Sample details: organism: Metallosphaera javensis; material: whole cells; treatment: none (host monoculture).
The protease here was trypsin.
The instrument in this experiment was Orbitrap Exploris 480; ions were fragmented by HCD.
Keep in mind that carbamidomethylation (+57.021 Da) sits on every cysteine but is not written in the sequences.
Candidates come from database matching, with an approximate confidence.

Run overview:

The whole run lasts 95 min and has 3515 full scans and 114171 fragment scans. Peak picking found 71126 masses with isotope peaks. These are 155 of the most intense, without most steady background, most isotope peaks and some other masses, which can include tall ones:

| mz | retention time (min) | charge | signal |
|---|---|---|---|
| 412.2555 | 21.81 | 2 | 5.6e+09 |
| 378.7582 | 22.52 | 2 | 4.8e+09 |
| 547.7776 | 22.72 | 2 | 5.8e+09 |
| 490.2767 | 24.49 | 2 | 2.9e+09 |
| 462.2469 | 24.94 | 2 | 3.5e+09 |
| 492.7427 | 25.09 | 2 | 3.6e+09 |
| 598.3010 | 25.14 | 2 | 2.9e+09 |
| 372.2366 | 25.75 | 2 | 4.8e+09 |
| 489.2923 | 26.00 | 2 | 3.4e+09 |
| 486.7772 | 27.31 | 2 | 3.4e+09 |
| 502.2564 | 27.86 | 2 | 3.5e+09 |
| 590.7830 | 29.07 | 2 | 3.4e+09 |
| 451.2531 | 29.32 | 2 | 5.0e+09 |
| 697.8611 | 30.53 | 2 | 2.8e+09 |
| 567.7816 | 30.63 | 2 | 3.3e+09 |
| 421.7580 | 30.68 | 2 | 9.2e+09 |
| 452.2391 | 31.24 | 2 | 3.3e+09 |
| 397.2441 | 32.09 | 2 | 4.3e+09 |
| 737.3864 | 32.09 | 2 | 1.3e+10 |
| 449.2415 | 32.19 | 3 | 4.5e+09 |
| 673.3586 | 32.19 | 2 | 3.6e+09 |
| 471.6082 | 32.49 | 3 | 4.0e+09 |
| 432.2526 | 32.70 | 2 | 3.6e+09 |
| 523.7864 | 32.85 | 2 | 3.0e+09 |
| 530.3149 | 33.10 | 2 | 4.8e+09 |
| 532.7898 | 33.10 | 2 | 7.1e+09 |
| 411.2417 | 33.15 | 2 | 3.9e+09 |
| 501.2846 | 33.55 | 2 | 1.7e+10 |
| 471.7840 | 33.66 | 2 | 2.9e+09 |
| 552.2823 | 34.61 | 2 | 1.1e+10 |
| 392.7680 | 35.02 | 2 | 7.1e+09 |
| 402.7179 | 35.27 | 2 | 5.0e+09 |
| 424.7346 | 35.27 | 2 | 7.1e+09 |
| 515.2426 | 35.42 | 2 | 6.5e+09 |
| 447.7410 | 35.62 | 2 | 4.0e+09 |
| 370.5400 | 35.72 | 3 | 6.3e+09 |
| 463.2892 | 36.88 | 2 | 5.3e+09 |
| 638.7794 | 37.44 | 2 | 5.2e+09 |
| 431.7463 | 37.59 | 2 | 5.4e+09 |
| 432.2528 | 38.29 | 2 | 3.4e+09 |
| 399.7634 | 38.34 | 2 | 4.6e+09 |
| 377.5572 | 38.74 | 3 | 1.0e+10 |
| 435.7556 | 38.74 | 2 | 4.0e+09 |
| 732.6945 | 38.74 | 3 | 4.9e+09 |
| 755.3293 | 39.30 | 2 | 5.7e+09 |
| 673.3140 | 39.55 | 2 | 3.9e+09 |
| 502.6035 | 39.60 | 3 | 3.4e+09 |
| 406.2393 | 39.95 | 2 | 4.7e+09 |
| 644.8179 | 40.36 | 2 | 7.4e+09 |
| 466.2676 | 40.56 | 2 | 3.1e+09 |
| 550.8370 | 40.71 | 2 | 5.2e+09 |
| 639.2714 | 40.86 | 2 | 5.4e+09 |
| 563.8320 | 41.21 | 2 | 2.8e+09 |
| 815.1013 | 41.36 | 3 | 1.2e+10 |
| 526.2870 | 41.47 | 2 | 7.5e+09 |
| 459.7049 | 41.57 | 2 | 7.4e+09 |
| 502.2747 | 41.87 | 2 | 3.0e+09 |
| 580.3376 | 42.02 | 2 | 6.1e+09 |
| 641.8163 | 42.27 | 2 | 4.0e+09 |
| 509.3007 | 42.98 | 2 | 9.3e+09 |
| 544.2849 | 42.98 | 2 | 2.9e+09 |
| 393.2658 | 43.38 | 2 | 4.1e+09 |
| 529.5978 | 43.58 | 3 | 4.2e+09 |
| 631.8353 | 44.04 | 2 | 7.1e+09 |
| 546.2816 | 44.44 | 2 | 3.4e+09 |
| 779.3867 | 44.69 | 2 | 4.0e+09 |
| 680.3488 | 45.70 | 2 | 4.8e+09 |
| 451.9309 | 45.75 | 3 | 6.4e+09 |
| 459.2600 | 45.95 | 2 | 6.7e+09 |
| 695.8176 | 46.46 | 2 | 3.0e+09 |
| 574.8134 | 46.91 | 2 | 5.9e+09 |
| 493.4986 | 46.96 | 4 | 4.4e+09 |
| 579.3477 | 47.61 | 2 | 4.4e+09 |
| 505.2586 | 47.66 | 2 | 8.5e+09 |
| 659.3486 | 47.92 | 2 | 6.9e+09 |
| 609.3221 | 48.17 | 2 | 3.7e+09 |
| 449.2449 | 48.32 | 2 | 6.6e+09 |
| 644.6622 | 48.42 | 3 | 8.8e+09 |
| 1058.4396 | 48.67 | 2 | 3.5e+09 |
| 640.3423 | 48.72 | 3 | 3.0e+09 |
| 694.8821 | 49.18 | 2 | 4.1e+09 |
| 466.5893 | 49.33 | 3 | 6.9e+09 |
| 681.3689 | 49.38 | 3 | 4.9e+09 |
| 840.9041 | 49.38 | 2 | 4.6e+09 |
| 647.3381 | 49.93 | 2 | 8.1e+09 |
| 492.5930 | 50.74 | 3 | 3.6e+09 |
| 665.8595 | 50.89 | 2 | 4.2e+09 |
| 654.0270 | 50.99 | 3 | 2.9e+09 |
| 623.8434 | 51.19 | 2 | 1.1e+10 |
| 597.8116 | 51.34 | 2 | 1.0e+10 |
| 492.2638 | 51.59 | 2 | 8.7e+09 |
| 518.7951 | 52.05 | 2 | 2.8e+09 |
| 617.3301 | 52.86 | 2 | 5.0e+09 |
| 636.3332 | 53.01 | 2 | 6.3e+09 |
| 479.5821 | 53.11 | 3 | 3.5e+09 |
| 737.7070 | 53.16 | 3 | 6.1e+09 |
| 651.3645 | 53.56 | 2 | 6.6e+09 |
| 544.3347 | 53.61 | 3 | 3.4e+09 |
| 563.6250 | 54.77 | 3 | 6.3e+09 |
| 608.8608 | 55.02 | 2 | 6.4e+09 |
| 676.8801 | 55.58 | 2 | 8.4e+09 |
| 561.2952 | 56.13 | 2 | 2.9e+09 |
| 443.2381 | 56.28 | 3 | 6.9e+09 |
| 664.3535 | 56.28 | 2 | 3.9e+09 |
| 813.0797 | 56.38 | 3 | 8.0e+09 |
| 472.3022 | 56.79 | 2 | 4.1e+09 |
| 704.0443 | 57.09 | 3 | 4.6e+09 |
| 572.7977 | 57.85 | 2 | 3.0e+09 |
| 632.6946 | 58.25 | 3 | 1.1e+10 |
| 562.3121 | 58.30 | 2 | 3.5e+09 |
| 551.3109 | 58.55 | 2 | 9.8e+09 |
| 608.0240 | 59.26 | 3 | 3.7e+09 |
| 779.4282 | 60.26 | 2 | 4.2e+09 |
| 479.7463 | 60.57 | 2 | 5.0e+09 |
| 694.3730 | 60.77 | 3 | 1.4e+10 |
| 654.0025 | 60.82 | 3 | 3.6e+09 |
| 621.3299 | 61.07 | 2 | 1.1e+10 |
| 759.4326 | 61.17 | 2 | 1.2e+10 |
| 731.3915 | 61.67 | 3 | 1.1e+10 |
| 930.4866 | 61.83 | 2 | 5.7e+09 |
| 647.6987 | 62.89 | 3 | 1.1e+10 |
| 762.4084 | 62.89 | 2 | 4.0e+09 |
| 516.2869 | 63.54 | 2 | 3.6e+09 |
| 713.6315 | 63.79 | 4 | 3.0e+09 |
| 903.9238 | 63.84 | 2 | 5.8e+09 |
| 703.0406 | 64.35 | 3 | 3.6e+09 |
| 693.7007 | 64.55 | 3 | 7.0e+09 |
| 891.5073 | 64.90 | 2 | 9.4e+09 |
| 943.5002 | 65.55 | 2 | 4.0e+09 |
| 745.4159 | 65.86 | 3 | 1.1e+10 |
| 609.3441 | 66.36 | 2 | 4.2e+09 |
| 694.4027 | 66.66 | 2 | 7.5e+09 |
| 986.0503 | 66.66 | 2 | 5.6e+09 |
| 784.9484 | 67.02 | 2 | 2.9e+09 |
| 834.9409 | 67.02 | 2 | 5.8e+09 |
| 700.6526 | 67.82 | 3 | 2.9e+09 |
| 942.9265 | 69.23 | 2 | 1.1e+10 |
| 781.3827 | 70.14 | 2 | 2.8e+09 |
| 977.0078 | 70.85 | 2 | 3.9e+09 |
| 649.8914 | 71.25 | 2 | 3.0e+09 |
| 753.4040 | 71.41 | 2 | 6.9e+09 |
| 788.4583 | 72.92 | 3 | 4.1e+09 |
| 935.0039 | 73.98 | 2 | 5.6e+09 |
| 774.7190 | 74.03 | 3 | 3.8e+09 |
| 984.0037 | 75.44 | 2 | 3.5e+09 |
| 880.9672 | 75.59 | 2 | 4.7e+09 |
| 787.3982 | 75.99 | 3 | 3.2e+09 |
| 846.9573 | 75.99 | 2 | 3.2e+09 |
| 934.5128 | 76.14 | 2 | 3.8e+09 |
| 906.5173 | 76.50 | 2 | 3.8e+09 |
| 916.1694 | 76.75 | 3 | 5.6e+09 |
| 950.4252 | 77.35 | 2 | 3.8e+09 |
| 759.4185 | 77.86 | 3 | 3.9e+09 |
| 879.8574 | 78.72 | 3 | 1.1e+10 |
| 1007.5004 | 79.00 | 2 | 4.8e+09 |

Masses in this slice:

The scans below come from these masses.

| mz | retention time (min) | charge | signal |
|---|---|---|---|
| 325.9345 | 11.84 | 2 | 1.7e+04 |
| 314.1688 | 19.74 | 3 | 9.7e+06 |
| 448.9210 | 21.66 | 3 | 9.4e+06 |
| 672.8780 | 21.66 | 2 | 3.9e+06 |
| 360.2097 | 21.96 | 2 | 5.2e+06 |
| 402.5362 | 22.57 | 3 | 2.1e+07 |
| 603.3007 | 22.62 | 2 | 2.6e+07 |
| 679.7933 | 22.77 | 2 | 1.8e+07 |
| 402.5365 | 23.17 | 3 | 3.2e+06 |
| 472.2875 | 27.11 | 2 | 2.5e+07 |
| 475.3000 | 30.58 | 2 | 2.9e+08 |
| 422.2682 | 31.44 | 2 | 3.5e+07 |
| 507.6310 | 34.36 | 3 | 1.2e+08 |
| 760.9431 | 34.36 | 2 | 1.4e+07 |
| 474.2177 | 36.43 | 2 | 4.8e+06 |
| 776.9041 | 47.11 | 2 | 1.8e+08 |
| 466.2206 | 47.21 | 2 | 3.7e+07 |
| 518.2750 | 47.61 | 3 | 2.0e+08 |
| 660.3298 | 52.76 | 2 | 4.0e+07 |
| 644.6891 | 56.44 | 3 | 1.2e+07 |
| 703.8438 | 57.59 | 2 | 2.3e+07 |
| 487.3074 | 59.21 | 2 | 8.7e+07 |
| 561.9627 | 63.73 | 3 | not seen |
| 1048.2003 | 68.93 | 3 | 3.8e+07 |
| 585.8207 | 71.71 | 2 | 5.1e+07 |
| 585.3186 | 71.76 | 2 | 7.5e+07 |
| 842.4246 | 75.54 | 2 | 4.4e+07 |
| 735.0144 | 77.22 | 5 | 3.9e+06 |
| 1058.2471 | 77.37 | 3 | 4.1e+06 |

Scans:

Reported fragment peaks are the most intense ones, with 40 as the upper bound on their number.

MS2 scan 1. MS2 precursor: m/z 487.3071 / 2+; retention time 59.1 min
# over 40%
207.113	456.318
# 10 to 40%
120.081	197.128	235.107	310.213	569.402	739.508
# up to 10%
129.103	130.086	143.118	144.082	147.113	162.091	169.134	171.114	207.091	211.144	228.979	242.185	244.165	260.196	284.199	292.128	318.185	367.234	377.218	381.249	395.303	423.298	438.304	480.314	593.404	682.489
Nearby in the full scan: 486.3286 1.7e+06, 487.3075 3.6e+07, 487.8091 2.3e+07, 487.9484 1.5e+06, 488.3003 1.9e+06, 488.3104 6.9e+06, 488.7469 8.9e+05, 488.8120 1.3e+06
Peptide call: SFGIIPVIK
Certainty: 0.95
Explained peaks:
147.113	y(1)
260.196	y(2)
456.318	y(4)
569.402	y(5)
682.489	y(6)
739.508	y(7)
235.107	b(2)
292.128	b(3)
129.103	y(1)-H2O
130.086	y(1)-NH3
242.185	y(2)-H2O
438.304	y(4)-H2O
207.113	a(2)
143.118	int(GI-CO)
169.134	int(PV-CO)
171.114	int(GI)
197.128	int(PV)
211.144	int(IP)
284.199	int(GII)
310.213	int(IPV)
381.249	int(GIIP)
423.298	int(IIPV)
120.081	imm. F

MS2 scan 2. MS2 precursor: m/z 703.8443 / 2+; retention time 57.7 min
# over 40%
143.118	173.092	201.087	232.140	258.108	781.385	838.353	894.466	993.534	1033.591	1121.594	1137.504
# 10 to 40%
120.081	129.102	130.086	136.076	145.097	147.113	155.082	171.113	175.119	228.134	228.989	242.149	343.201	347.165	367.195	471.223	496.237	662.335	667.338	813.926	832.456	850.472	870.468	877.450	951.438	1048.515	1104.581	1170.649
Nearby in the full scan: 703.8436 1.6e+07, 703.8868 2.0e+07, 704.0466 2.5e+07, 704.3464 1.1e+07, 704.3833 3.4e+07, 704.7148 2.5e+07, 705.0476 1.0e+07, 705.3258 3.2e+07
Peptide call: no confident match

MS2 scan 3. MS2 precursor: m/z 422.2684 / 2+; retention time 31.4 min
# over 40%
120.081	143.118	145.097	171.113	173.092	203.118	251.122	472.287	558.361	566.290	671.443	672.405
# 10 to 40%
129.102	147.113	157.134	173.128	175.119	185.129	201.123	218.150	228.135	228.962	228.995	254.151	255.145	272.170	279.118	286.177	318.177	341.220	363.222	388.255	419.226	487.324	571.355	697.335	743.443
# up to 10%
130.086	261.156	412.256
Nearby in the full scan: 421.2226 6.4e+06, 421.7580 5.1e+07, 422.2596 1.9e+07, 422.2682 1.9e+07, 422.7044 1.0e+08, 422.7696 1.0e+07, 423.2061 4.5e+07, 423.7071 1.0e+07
Peptide call: TALAVGIAK
Certainty: 0.99
Explained peaks:
147.113	y(1)
218.150	y(2)
388.255	y(4)
487.324	y(5)
558.361	y(6)
671.443	y(7)
173.092	b(2)
286.177	b(3)
129.102	y(1)-H2O
130.086	y(1)-NH3
201.123	y(2)-NH3
145.097	a(2)
228.135	int(AVG)
341.220	int(LAVG)
Probable co-eluting peptide: VATVSLPR, charge 2, m/z 421.76; its peaks: b(2) 171.113, y(1) 175.119, y(2) 272.170, y(4) 472.287, y(5) 571.355, y(6) 672.405, y(7) 743.443

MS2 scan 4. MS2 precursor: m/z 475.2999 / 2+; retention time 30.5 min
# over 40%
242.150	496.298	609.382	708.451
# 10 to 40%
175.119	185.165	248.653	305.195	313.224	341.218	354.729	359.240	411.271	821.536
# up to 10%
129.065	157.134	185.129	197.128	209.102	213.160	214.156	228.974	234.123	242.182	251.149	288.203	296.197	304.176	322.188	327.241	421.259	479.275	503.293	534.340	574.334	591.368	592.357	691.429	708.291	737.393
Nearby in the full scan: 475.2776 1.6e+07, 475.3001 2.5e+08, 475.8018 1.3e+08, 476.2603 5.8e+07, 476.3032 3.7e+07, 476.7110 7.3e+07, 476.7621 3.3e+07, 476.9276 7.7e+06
Peptide call: GALVLHALR
Certainty: 0.99
Explained peaks:
175.119	y(1)
288.203	y(2)
359.240	y(3)
496.298	y(4)
248.653	y(4)++
609.382	y(5)
305.195	y(5)++
708.451	y(6)
354.729	y(6)++
821.536	y(7)
411.271	y(7)++
129.065	b(2)
242.150	b(3)
341.218	b(4)
479.275	y(4)-NH3
592.357	y(5)-NH3
691.429	y(6)-NH3
214.156	a(3)
313.224	a(4)
157.134	int(AL-CO)
185.129	int(AL)
185.165	int(LV-CO)
209.102	int(HA)
213.160	int(LV)
251.149	int(LH)
322.188	int(LHA)
421.259	int(VLHA)

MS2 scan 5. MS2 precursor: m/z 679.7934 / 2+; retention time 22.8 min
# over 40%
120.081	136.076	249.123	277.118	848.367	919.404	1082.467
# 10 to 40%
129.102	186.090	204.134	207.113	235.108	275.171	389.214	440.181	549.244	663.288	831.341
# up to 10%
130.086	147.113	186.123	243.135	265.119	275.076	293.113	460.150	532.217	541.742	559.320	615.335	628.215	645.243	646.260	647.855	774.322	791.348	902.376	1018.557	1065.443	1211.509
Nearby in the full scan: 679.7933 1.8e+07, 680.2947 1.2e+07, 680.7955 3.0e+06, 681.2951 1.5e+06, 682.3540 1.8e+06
Peptide call: FEYAGQNCNAGK
Certainty: 0.99
Explained peaks:
147.113	y(1)
204.134	y(2)
275.171	y(3)
389.214	y(4)
549.244	y(5)
663.288	y(6)
791.348	y(7)
848.367	y(8)
919.404	y(9)
1082.467	y(10)
541.742	y(10)++
1211.509	y(11)
277.118	b(2)
440.181	b(3)
129.102	y(1)-H2O
130.086	y(1)-NH3
186.123	y(2)-H2O
532.217	y(5)-NH3
646.260	y(6)-NH3
774.322	y(7)-NH3
831.341	y(8)-NH3
902.376	y(9)-NH3
1065.443	y(10)-NH3
249.123	a(2)
207.113	int(YA-CO)
235.108	int(YA)
265.119	int(EY-CO)
293.113	int(EY)
120.081	imm. F
136.076	imm. Y

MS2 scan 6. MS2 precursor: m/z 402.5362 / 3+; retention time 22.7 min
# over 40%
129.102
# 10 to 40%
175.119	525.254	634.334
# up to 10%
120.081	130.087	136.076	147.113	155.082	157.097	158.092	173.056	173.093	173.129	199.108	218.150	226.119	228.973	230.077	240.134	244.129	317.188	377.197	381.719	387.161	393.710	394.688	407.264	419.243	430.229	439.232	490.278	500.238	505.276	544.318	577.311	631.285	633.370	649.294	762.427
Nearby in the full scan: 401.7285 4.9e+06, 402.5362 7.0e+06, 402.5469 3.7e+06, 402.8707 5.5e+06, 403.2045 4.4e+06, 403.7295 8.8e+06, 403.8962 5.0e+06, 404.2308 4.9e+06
Peptide call: GVGDDKGSLMAR
Certainty: 0.99
Explained peaks:
175.119	y(1)
377.197	y(3)
490.278	y(4)
577.311	y(5)
634.334	y(6)
762.427	y(7)
381.719	y(7)++
439.232	y(8)++
525.254	y(10)++
157.097	b(2)
158.092	y(1)-NH3
430.229	y(8)-H2O++
129.102	a(2)
173.056	int(GD)
244.129	int(DK)

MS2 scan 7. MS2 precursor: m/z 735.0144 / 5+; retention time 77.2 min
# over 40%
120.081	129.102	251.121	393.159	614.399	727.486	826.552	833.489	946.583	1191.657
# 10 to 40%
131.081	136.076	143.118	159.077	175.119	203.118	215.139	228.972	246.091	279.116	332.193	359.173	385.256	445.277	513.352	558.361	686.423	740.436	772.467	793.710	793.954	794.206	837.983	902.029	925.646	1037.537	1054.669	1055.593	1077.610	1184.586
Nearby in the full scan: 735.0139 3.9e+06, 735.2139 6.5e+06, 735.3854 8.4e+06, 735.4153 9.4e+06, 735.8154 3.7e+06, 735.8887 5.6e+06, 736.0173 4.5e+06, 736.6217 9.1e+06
Peptide call: TGNNLDVMVDRAIAIATLKMGIYGVEVVITKPLR
Certainty: 0.90
Explained peaks:
175.119	y(1)
385.256	y(3)
513.352	y(4)
614.399	y(5)
727.486	y(6)
826.552	y(7)
1054.669	y(9)
772.467	y(14)++
837.983	y(15)++
902.029	y(16)++
159.077	b(2)
131.081	a(2)
136.076	imm. Y

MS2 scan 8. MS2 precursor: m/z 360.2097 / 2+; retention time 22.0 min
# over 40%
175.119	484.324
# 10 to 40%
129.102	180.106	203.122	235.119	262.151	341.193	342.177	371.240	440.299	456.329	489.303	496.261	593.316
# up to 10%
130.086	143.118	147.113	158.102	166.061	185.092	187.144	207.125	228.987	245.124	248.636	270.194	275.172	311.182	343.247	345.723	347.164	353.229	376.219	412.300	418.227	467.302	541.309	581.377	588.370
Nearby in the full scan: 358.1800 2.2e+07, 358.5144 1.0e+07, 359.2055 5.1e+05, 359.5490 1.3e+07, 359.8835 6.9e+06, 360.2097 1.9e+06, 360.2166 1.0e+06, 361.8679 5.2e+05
Peptide call: MVITGAK
Certainty: 0.90
Explained peaks:
147.113	y(1)
275.172	y(3)
376.219	y(4)
489.303	y(5)
588.370	y(6)
129.102	y(1)-H2O
130.086	y(1)-NH3
203.122	a(2)

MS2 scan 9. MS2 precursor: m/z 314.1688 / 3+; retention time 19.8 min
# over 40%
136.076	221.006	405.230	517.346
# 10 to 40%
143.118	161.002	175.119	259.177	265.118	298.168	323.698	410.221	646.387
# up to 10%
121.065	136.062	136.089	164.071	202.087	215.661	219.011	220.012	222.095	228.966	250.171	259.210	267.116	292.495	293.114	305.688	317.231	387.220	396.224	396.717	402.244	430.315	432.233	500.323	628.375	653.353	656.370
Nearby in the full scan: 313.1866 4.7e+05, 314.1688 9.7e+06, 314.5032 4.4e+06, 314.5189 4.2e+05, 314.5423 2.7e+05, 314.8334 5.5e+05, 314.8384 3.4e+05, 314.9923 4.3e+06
Peptide call: unassigned

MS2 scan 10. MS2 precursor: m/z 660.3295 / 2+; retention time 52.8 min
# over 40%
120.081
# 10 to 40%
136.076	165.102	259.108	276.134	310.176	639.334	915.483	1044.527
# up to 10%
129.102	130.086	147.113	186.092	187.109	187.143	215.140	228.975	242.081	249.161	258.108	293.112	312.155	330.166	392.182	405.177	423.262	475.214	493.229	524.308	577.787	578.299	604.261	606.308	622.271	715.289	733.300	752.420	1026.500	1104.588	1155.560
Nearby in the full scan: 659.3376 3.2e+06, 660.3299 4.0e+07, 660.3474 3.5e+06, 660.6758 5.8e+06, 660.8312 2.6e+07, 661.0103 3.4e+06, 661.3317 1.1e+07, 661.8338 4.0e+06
Peptide call: FQEYLDTLYK
Certainty: 0.99
Explained peaks:
147.113	y(1)
310.176	y(2)
423.262	y(3)
524.308	y(4)
639.334	y(5)
752.420	y(6)
915.483	y(7)
1044.527	y(8)
276.134	b(2)
405.177	b(3)
129.102	y(1)-H2O
130.086	y(1)-NH3
1155.560	y(9)-NH3
577.787	y(9)-H2O++
259.108	b(2)-NH3
187.143	int(TL-CO)
215.140	int(TL)
258.108	int(QE)
293.112	int(EY)
312.155	int(LDT-H2O)
330.166	int(LDT)
392.182	int(YLD)
493.229	int(YLDT)
120.081	imm. F
136.076	imm. Y

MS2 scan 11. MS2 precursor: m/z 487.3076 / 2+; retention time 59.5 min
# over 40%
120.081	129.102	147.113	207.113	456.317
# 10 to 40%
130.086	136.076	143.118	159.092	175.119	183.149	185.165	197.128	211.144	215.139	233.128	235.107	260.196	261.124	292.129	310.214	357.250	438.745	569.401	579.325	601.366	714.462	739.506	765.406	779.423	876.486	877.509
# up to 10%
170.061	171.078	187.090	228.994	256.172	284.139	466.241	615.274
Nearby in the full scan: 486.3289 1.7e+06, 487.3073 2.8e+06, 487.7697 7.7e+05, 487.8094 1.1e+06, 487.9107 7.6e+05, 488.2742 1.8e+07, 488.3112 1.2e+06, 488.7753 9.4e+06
Same precursor as scan 1 and at about the same time. Shared peaks include that scan's b(2), b(3), y(1), y(2), y(4), y(5) and y(7).
Peptide call: SFGIIPVIK
Certainty: 0.95
Explained peaks:
147.113	y(1)
260.196	y(2)
456.317	y(4)
569.401	y(5)
739.506	y(7)
235.107	b(2)
292.129	b(3)
129.102	y(1)-H2O
130.086	y(1)-NH3
207.113	a(2)
183.149	int(IP-CO)
197.128	int(PV)
211.144	int(IP)
310.214	int(IPV)
120.081	imm. F

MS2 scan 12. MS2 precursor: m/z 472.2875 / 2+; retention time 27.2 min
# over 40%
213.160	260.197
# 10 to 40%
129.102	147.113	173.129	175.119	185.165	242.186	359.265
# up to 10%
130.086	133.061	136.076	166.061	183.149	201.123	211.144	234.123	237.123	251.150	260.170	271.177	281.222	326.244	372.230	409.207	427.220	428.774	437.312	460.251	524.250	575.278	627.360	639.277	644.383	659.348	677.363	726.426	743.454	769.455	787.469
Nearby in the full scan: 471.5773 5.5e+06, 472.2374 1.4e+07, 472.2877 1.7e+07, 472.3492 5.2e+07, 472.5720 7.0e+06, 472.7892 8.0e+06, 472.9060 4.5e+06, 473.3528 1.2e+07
Peptide call: SLVAELRR
Certainty: 0.75
Explained peaks:
175.119	y(1)
644.383	y(5)
743.454	y(6)
372.230	y(6)++
428.774	y(7)++
201.123	b(2)
769.455	b(7)
627.360	y(5)-NH3
726.426	y(6)-NH3
173.129	a(2)

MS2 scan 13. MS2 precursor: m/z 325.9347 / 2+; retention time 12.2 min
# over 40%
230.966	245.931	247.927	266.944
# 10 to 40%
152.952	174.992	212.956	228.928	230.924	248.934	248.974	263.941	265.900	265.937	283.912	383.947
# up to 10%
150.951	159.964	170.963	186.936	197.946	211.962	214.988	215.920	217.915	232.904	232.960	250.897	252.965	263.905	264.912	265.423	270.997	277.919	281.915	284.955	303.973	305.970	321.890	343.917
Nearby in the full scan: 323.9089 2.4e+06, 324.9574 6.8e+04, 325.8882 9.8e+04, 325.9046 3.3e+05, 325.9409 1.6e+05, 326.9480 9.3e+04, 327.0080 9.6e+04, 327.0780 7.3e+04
Peptide call: unassigned

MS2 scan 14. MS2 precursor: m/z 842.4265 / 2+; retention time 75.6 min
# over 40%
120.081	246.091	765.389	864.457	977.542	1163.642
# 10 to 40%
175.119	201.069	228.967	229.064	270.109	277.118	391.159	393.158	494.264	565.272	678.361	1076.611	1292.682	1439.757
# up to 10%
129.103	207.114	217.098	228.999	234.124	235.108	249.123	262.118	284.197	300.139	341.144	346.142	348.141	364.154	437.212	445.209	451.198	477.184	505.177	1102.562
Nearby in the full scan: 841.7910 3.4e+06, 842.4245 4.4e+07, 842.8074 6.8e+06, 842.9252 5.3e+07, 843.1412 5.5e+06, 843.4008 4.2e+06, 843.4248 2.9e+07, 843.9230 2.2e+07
Peptide call: FSFSIFGQYLPYSK
Certainty: 0.60
Explained peaks:
494.264	y(4)
1102.562	y(9)
235.108	b(2)
129.103	y(1)-H2O
217.098	b(2)-H2O
451.198	b(4)-H2O
207.114	a(2)
120.081	imm. F

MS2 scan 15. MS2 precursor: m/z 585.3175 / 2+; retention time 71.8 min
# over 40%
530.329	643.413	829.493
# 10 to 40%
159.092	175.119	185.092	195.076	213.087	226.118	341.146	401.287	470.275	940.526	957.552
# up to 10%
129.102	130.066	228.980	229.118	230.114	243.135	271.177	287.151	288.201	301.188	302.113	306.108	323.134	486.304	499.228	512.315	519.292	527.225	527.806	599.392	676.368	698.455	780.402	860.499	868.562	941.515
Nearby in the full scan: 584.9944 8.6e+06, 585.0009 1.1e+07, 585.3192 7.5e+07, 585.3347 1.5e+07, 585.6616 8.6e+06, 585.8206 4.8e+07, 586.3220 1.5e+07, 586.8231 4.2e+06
Peptide call: DPQWIELIR
Certainty: 0.99
Explained peaks:
175.119	y(1)
288.201	y(2)
401.287	y(3)
530.329	y(4)
643.413	y(5)
829.493	y(6)
957.552	y(7)
527.806	y(8)++
213.087	b(2)
341.146	b(3)
527.225	b(4)
271.177	y(2)-NH3
512.315	y(4)-H2O
940.526	y(7)-NH3
470.275	y(7)-H2O++
519.292	y(8)-NH3++
195.076	b(2)-H2O
323.134	b(3)-H2O
185.092	a(2)
499.228	a(4)
226.118	int(PQ)
243.135	int(IE)
159.092	imm. W
Probable co-eluting peptide: LDWEVELGIVIGKPGK, charge 3, m/z 585.00; its peaks: b(2) 229.118, y(3) 301.188, y(5) 486.304, y(6) 599.392, y(7) 698.455, y(9) 868.562

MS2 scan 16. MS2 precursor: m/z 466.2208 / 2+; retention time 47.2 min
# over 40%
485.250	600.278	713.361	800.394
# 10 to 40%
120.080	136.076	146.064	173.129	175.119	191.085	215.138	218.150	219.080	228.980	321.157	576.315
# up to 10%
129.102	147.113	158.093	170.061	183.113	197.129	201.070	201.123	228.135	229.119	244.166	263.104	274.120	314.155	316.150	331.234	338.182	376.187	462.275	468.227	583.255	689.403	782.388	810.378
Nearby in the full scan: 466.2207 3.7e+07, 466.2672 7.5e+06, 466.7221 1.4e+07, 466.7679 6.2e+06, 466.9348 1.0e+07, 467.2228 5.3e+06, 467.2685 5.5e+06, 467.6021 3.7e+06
Peptide call: MSLDFYR
Certainty: 0.99
Explained peaks:
175.119	y(1)
338.182	y(2)
485.250	y(3)
600.278	y(4)
713.361	y(5)
800.394	y(6)
219.080	b(2)
158.093	y(1)-NH3
321.157	y(2)-NH3
468.227	y(3)-NH3
583.255	y(4)-NH3
782.388	y(6)-H2O
201.070	b(2)-H2O
314.155	b(3)-H2O
191.085	a(2)
173.129	int(SL-CO)
183.113	int(SL-H2O)
201.123	int(SL)
229.119	int(LD)
263.104	int(DF)
316.150	int(SLD)
376.187	int(LDF)
120.080	imm. F
136.076	imm. Y

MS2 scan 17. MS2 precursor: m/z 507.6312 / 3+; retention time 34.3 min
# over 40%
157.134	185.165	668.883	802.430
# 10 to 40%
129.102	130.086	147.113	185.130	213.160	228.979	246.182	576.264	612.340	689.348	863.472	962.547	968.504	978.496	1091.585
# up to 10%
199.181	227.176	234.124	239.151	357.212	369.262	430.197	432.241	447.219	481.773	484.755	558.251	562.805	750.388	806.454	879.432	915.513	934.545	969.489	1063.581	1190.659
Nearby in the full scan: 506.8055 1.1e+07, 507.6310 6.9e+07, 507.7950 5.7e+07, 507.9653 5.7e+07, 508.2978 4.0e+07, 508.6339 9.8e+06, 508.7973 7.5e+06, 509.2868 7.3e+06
Peptide call: AIIVRPPNEGVEVK
Certainty: 0.90
Explained peaks:
147.113	y(1)
246.182	y(2)
968.504	y(9)
484.755	y(9)++
562.805	y(10)++
612.340	y(11)++
668.883	y(12)++
185.130	b(2)
129.102	y(1)-H2O
130.086	y(1)-NH3
357.212	y(3)-H2O
157.134	a(2)
185.165	int(IV-CO)
199.181	int(II-CO)
213.160	int(IV)
227.176	int(II)
369.262	int(IVR)

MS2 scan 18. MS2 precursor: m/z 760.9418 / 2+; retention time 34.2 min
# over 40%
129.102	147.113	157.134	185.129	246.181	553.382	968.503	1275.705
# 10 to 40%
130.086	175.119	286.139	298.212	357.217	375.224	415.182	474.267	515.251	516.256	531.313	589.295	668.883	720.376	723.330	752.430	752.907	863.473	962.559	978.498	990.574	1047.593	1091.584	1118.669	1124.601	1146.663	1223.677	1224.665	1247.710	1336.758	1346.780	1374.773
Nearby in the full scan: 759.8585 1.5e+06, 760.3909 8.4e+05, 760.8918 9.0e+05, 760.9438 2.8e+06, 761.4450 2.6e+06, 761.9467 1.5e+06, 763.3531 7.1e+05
The same neutral mass as scan 17, in a different charge state and at about the same time. Recurring here: that scan's b(2), y(1), y(2), y(9) and y(12)++.
Peptide call: AIIVRPPNEGVEVK
Certainty: 0.99
Explained peaks:
147.113	y(1)
246.181	y(2)
375.224	y(3)
531.313	y(5)
968.503	y(9)
1124.601	y(10)
1223.677	y(11)
1336.758	y(12)
668.883	y(12)++
185.129	b(2)
298.212	b(3)
553.382	b(5)
990.574	b(9)
1047.593	b(10)
1146.663	b(11)
1275.705	b(12)
1374.773	b(13)
129.102	y(1)-H2O
130.086	y(1)-NH3
357.217	y(3)-H2O
157.134	a(2)
1118.669	a(11)
1247.710	a(12)
1346.780	a(13)
752.430	parent-NH3++
286.139	int(EGV)
415.182	int(EGVE)

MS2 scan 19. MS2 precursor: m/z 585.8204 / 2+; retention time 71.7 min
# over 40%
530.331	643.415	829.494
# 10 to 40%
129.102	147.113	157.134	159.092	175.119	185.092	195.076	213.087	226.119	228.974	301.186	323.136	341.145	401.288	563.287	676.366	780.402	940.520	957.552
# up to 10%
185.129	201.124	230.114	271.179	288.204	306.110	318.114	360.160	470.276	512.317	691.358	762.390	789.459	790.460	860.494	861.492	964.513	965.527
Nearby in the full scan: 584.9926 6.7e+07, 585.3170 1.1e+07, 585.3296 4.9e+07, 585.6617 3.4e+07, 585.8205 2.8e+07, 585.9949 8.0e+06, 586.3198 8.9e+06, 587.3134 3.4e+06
Peptide call: DPQWIELIR picked at isotope +1
Certainty: 0.99
Explained peaks:
175.119	y(1)
288.204	y(2)
401.288	y(3)
530.331	y(4)
643.415	y(5)
829.494	y(6)
957.552	y(7)
213.087	b(2)
341.145	b(3)
271.179	y(2)-NH3
512.317	y(4)-H2O
940.520	y(7)-NH3
470.276	y(7)-H2O++
195.076	b(2)-H2O
323.136	b(3)-H2O
185.092	a(2)
226.119	int(PQ)
159.092	imm. W

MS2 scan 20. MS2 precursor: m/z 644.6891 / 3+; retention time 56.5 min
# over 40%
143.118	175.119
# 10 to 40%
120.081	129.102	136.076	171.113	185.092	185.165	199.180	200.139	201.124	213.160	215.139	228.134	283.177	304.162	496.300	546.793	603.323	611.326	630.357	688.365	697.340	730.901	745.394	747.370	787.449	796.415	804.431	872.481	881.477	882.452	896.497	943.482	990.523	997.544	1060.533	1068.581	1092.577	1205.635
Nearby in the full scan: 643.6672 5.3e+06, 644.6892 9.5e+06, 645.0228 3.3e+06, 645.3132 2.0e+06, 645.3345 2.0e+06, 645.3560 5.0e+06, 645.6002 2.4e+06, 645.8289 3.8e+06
Peptide call: GIGMIGVVHATTAIDAIHR
Certainty: 0.99
Explained peaks:
175.119	y(1)
496.300	y(4)
611.326	y(5)
896.497	y(8)
997.544	y(9)
1068.581	y(10)
1205.635	y(11)
603.323	y(11)++
730.901	y(14)++
787.449	y(15)++
881.477	y(17)++
171.113	b(2)
228.134	b(3)
745.394	b(16)-H2O++
143.118	a(2)
200.139	a(3)

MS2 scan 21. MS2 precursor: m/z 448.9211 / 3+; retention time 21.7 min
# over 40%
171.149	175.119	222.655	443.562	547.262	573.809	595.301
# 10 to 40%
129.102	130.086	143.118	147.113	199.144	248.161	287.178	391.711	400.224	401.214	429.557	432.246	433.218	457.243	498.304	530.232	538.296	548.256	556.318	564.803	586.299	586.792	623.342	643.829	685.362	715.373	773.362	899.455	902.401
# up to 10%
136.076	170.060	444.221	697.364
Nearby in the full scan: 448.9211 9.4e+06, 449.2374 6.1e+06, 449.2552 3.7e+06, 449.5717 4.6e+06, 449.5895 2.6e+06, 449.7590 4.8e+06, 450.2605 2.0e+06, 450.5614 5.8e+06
Peptide call: VVAESRLGTPSTK
Certainty: 0.99
Explained peaks:
147.113	y(1)
248.161	y(2)
432.246	y(4)
538.296	y(10)++
573.809	y(11)++
623.342	y(12)++
199.144	b(2)
129.102	y(1)-H2O
130.086	y(1)-NH3
564.803	y(11)-H2O++
171.149	a(2)
444.221	int(AESR)

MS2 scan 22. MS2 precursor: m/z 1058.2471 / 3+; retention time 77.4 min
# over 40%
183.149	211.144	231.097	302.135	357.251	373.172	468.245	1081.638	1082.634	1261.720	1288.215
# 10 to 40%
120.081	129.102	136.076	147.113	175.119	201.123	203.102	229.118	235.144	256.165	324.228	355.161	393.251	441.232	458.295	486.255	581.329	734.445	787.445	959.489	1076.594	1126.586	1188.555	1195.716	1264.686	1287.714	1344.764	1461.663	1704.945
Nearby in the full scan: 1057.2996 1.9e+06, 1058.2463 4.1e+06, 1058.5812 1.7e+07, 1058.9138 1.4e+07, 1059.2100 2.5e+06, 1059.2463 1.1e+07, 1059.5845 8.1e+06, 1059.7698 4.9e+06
Peptide call: unassigned

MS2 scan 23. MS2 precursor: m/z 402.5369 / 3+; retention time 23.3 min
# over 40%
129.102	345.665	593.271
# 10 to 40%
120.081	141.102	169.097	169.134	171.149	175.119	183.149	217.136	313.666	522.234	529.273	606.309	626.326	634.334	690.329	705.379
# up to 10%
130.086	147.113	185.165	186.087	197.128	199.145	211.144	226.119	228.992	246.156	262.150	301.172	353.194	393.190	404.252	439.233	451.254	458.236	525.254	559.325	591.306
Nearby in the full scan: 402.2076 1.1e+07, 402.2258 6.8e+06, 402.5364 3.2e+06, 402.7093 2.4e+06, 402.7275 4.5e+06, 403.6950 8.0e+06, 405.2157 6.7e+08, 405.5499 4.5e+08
The same precursor as scan 6. Shared peaks include scan 6's y(1), y(6), y(8)++ and y(10)++.
Peptide call: GVGDDKGSLMAR
Certainty: 0.90
Explained peaks:
175.119	y(1)
246.156	y(2)
634.334	y(6)
439.233	y(8)++
525.254	y(10)++
129.102	a(2)

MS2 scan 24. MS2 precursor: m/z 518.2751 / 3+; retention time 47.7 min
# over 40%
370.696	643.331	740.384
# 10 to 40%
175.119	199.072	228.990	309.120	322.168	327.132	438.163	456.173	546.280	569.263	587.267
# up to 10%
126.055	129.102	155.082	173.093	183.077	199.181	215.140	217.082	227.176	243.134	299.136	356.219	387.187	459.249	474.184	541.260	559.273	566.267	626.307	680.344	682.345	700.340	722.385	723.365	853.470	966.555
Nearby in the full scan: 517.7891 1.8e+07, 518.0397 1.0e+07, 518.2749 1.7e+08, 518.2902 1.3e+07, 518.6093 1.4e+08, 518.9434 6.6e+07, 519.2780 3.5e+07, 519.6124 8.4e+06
Peptide call: EAGSEILIPPSFHR
Certainty: 0.99
Explained peaks:
175.119	y(1)
459.249	y(3)
546.280	y(4)
643.331	y(5)
322.168	y(5)++
740.384	y(6)
370.696	y(6)++
853.470	y(7)
966.555	y(8)
474.184	b(5)
587.267	b(6)
626.307	y(5)-NH3
723.365	y(6)-NH3
183.077	b(2)-H2O
327.132	b(4)-H2O
456.173	b(5)-H2O
569.263	b(6)-H2O
682.345	b(7)-H2O
173.093	a(2)
559.273	a(6)
199.072	int(SE-H2O)
199.181	int(IL-CO)
215.140	int(EI-CO)
217.082	int(SE)
227.176	int(IL)
243.134	int(EI)
356.219	int(EIL)
387.187	int(GSEI)

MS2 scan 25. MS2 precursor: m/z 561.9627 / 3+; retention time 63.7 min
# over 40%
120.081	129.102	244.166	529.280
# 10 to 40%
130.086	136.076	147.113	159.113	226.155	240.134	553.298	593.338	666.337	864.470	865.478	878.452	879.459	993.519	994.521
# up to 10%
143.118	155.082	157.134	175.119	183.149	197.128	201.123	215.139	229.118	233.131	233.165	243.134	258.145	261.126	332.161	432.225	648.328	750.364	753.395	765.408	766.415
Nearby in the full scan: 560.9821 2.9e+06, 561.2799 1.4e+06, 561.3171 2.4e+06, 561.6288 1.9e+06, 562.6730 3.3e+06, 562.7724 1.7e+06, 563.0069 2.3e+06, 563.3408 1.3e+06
Peptide call: no peptide assigned

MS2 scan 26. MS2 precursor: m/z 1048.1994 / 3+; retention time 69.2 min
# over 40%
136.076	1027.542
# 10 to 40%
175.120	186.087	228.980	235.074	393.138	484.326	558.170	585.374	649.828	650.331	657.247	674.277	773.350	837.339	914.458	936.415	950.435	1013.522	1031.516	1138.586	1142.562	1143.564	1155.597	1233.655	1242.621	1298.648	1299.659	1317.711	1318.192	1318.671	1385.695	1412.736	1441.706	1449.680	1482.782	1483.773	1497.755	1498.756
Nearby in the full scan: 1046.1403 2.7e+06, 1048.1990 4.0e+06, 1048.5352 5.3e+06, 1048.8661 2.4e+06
Peptide call: AYQGHPFIVEVGLAYGGDIQPSEEPTVLR
Certainty: 0.90
Explained peaks:
175.120	y(1)
585.374	y(5)
1027.542	y(9)
1155.597	y(10)
1497.755	y(14)
914.458	b(8)
1013.522	b(9)
1142.562	b(10)
1298.648	b(12)
649.828	b(12)++
1482.782	b(14)
1138.586	y(10)-NH3
393.138	int(YGGD)
136.076	imm. Y
650.331	b(12)++ M+1
1143.564	b(10) M+1
1483.773	b(14) M+1
1498.756	y(14) M+1

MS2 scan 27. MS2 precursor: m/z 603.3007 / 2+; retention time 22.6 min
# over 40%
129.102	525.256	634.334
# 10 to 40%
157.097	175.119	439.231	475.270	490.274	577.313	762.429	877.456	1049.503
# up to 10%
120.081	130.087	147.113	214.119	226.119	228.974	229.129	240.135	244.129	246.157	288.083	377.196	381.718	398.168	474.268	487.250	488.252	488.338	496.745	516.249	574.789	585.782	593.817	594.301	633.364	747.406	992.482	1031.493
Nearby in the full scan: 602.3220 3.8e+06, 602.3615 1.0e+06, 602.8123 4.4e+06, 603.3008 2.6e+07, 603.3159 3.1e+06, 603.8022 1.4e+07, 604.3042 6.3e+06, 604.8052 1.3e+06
Same neutral mass as scan 6, in a different charge state and at about the same time. Recurring here: that scan's y(1), y(3), y(5), y(6), y(7), y(7)++, y(8)++ and y(10)++.
Peptide call: GVGDDKGSLMAR
Certainty: 0.99
Explained peaks:
175.119	y(1)
246.157	y(2)
377.196	y(3)
577.313	y(5)
634.334	y(6)
762.429	y(7)
381.718	y(7)++
877.456	y(8)
439.231	y(8)++
992.482	y(9)
496.745	y(9)++
1049.503	y(10)
525.256	y(10)++
574.789	y(11)++
157.097	b(2)
214.119	b(3)
516.249	b(11)++
229.129	y(2)-NH3
129.102	a(2)
594.301	parent-H2O++
244.129	int(DK)
288.083	int(GDD)

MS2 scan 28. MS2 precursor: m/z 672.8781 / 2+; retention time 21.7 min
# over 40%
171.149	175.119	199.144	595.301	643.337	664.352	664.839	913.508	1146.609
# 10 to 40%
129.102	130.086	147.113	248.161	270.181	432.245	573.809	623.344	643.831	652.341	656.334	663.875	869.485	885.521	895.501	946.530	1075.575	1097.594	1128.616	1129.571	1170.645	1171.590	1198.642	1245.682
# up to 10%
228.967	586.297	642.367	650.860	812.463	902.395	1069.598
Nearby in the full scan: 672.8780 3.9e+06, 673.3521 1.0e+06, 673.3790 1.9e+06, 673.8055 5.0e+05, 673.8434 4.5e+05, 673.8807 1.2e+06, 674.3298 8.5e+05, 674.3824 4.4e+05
Same neutral mass as scan 21, in a different charge state and at about the same time. Shared peaks include that scan's b(2), y(1), y(2), y(4), y(11)++ and y(12)++.
Peptide call: VVAESRLGTPSTK
Certainty: 0.99
Explained peaks:
147.113	y(1)
248.161	y(2)
432.245	y(4)
946.530	y(9)
1075.575	y(10)
1146.609	y(11)
573.809	y(11)++
1245.682	y(12)
623.344	y(12)++
199.144	b(2)
270.181	b(3)
812.463	b(8)
913.508	b(9)
1097.594	b(11)
1198.642	b(12)
129.102	y(1)-H2O
130.086	y(1)-NH3
895.501	b(9)-H2O
171.149	a(2)
885.521	a(9)
1069.598	a(11)
1170.645	a(12)
663.875	parent-H2O++

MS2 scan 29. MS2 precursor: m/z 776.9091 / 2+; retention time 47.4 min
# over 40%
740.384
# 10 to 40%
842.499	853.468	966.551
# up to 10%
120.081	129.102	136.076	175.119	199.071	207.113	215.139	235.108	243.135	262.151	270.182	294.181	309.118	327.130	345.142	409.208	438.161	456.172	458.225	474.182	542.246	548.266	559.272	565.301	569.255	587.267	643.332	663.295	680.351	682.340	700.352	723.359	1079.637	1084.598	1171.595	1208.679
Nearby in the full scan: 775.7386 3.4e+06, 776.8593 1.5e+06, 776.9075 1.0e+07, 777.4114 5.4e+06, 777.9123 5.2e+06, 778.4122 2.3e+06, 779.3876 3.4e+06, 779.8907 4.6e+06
Same neutral mass as scan 24, at another charge and at about the same time. The peaks in common include scan 24's b(5), b(6), y(1), y(5), y(6), y(7) and y(8).
Peptide call: EAGSEILIPPSFHR
Certainty: 0.99
Explained peaks:
175.119	y(1)
643.332	y(5)
740.384	y(6)
853.468	y(7)
966.551	y(8)
1079.637	y(9)
1208.679	y(10)
345.142	b(4)
474.182	b(5)
587.267	b(6)
700.352	b(7)
723.359	y(6)-NH3
327.130	b(4)-H2O
456.172	b(5)-H2O
569.255	b(6)-H2O
682.340	b(7)-H2O
559.272	a(6)
207.113	int(SF-CO)
215.139	int(EI-CO)
235.108	int(SF)
243.135	int(EI)
120.081	imm. F

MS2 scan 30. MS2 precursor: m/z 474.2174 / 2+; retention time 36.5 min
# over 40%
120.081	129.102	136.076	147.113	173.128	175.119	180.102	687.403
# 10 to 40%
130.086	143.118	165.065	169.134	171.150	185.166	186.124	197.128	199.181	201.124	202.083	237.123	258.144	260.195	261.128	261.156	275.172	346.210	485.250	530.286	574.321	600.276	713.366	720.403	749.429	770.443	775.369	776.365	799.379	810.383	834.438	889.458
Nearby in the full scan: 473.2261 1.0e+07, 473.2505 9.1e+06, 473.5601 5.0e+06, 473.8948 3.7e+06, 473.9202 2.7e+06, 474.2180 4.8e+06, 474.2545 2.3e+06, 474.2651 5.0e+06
Against scan 16, the neutral mass is about 15.99 Da heavier. Shared peaks include that scan's y(1), y(3), y(4) and y(5).
Peptide call: M(ox)SLDFYR
Certainty: 0.98
Explained peaks:
175.119	y(1)
485.250	y(3)
600.276	y(4)
713.366	y(5)
120.081	imm. F
136.076	imm. Y
Probable co-eluting peptide: IM(ox)IDLAQK, charge 2, m/z 474.26; its peaks: y(1) 147.113, b(2) 261.128, y(2) 275.172, y(3) 346.210, y(5) 574.321, y(6) 687.403, y(7) 834.438

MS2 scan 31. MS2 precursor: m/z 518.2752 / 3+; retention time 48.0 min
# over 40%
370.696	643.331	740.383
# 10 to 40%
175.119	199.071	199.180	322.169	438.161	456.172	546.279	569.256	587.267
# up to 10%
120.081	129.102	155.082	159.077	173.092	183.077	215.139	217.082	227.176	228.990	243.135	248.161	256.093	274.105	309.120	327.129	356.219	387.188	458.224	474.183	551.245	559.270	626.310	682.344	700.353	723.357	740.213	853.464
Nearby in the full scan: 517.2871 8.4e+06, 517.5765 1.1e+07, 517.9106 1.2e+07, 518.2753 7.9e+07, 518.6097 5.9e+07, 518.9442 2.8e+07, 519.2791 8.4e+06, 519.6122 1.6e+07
The same neutral mass as scan 29, in a different charge state. Recurring here: scan 29's b(5), b(6), b(7), y(1), y(5), y(6) and y(7).
Peptide call: EAGSEILIPPSFHR
Certainty: 0.99
Explained peaks:
175.119	y(1)
546.279	y(4)
643.331	y(5)
322.169	y(5)++
740.383	y(6)
370.696	y(6)++
853.464	y(7)
474.183	b(5)
587.267	b(6)
700.353	b(7)
626.310	y(5)-NH3
723.357	y(6)-NH3
183.077	b(2)-H2O
327.129	b(4)-H2O
456.172	b(5)-H2O
569.256	b(6)-H2O
682.344	b(7)-H2O
173.092	a(2)
559.270	a(6)
199.071	int(SE-H2O)
199.180	int(IL-CO)
215.139	int(EI-CO)
217.082	int(SE)
227.176	int(IL)
243.135	int(EI)
256.093	int(GSE-H2O)
274.105	int(GSE)
356.219	int(EIL)
387.188	int(GSEI)
120.081	imm. F

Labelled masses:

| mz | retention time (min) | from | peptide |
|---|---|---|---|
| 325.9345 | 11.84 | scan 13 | unlabelled |
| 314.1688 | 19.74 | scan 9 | unlabelled |
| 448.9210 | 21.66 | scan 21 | VVAESRLGTPSTK |
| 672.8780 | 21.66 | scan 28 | VVAESRLGTPSTK |
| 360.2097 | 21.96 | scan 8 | MVITGAK |
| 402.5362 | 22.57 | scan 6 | GVGDDKGSLMAR |
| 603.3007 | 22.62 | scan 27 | GVGDDKGSLMAR |
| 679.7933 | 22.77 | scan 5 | FEYAGQNCNAGK |
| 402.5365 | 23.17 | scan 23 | GVGDDKGSLMAR |
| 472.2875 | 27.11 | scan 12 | SLVAELRR (uncertain) |
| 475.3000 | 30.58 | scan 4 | GALVLHALR |
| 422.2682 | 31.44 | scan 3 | TALAVGIAK |
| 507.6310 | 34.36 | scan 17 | AIIVRPPNEGVEVK |
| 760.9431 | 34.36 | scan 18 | AIIVRPPNEGVEVK |
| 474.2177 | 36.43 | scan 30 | M(ox)SLDFYR |
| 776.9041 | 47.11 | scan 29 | EAGSEILIPPSFHR |
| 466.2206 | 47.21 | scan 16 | MSLDFYR |
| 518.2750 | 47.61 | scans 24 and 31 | EAGSEILIPPSFHR |
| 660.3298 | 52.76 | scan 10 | FQEYLDTLYK |
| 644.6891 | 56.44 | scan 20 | GIGMIGVVHATTAIDAIHR |
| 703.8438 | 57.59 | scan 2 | unlabelled |
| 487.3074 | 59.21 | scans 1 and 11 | SFGIIPVIK |
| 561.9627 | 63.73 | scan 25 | unlabelled |
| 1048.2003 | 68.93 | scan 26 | AYQGHPFIVEVGLAYGGDIQPSEEPTVLR |
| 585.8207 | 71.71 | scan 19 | DPQWIELIR picked at isotope +1 |
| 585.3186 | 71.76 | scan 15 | DPQWIELIR |
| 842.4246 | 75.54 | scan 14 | FSFSIFGQYLPYSK (uncertain) |
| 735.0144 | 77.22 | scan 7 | TGNNLDVMVDRAIAIATLKMGIYGVEVVITKPLR |
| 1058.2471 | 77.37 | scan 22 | unlabelled |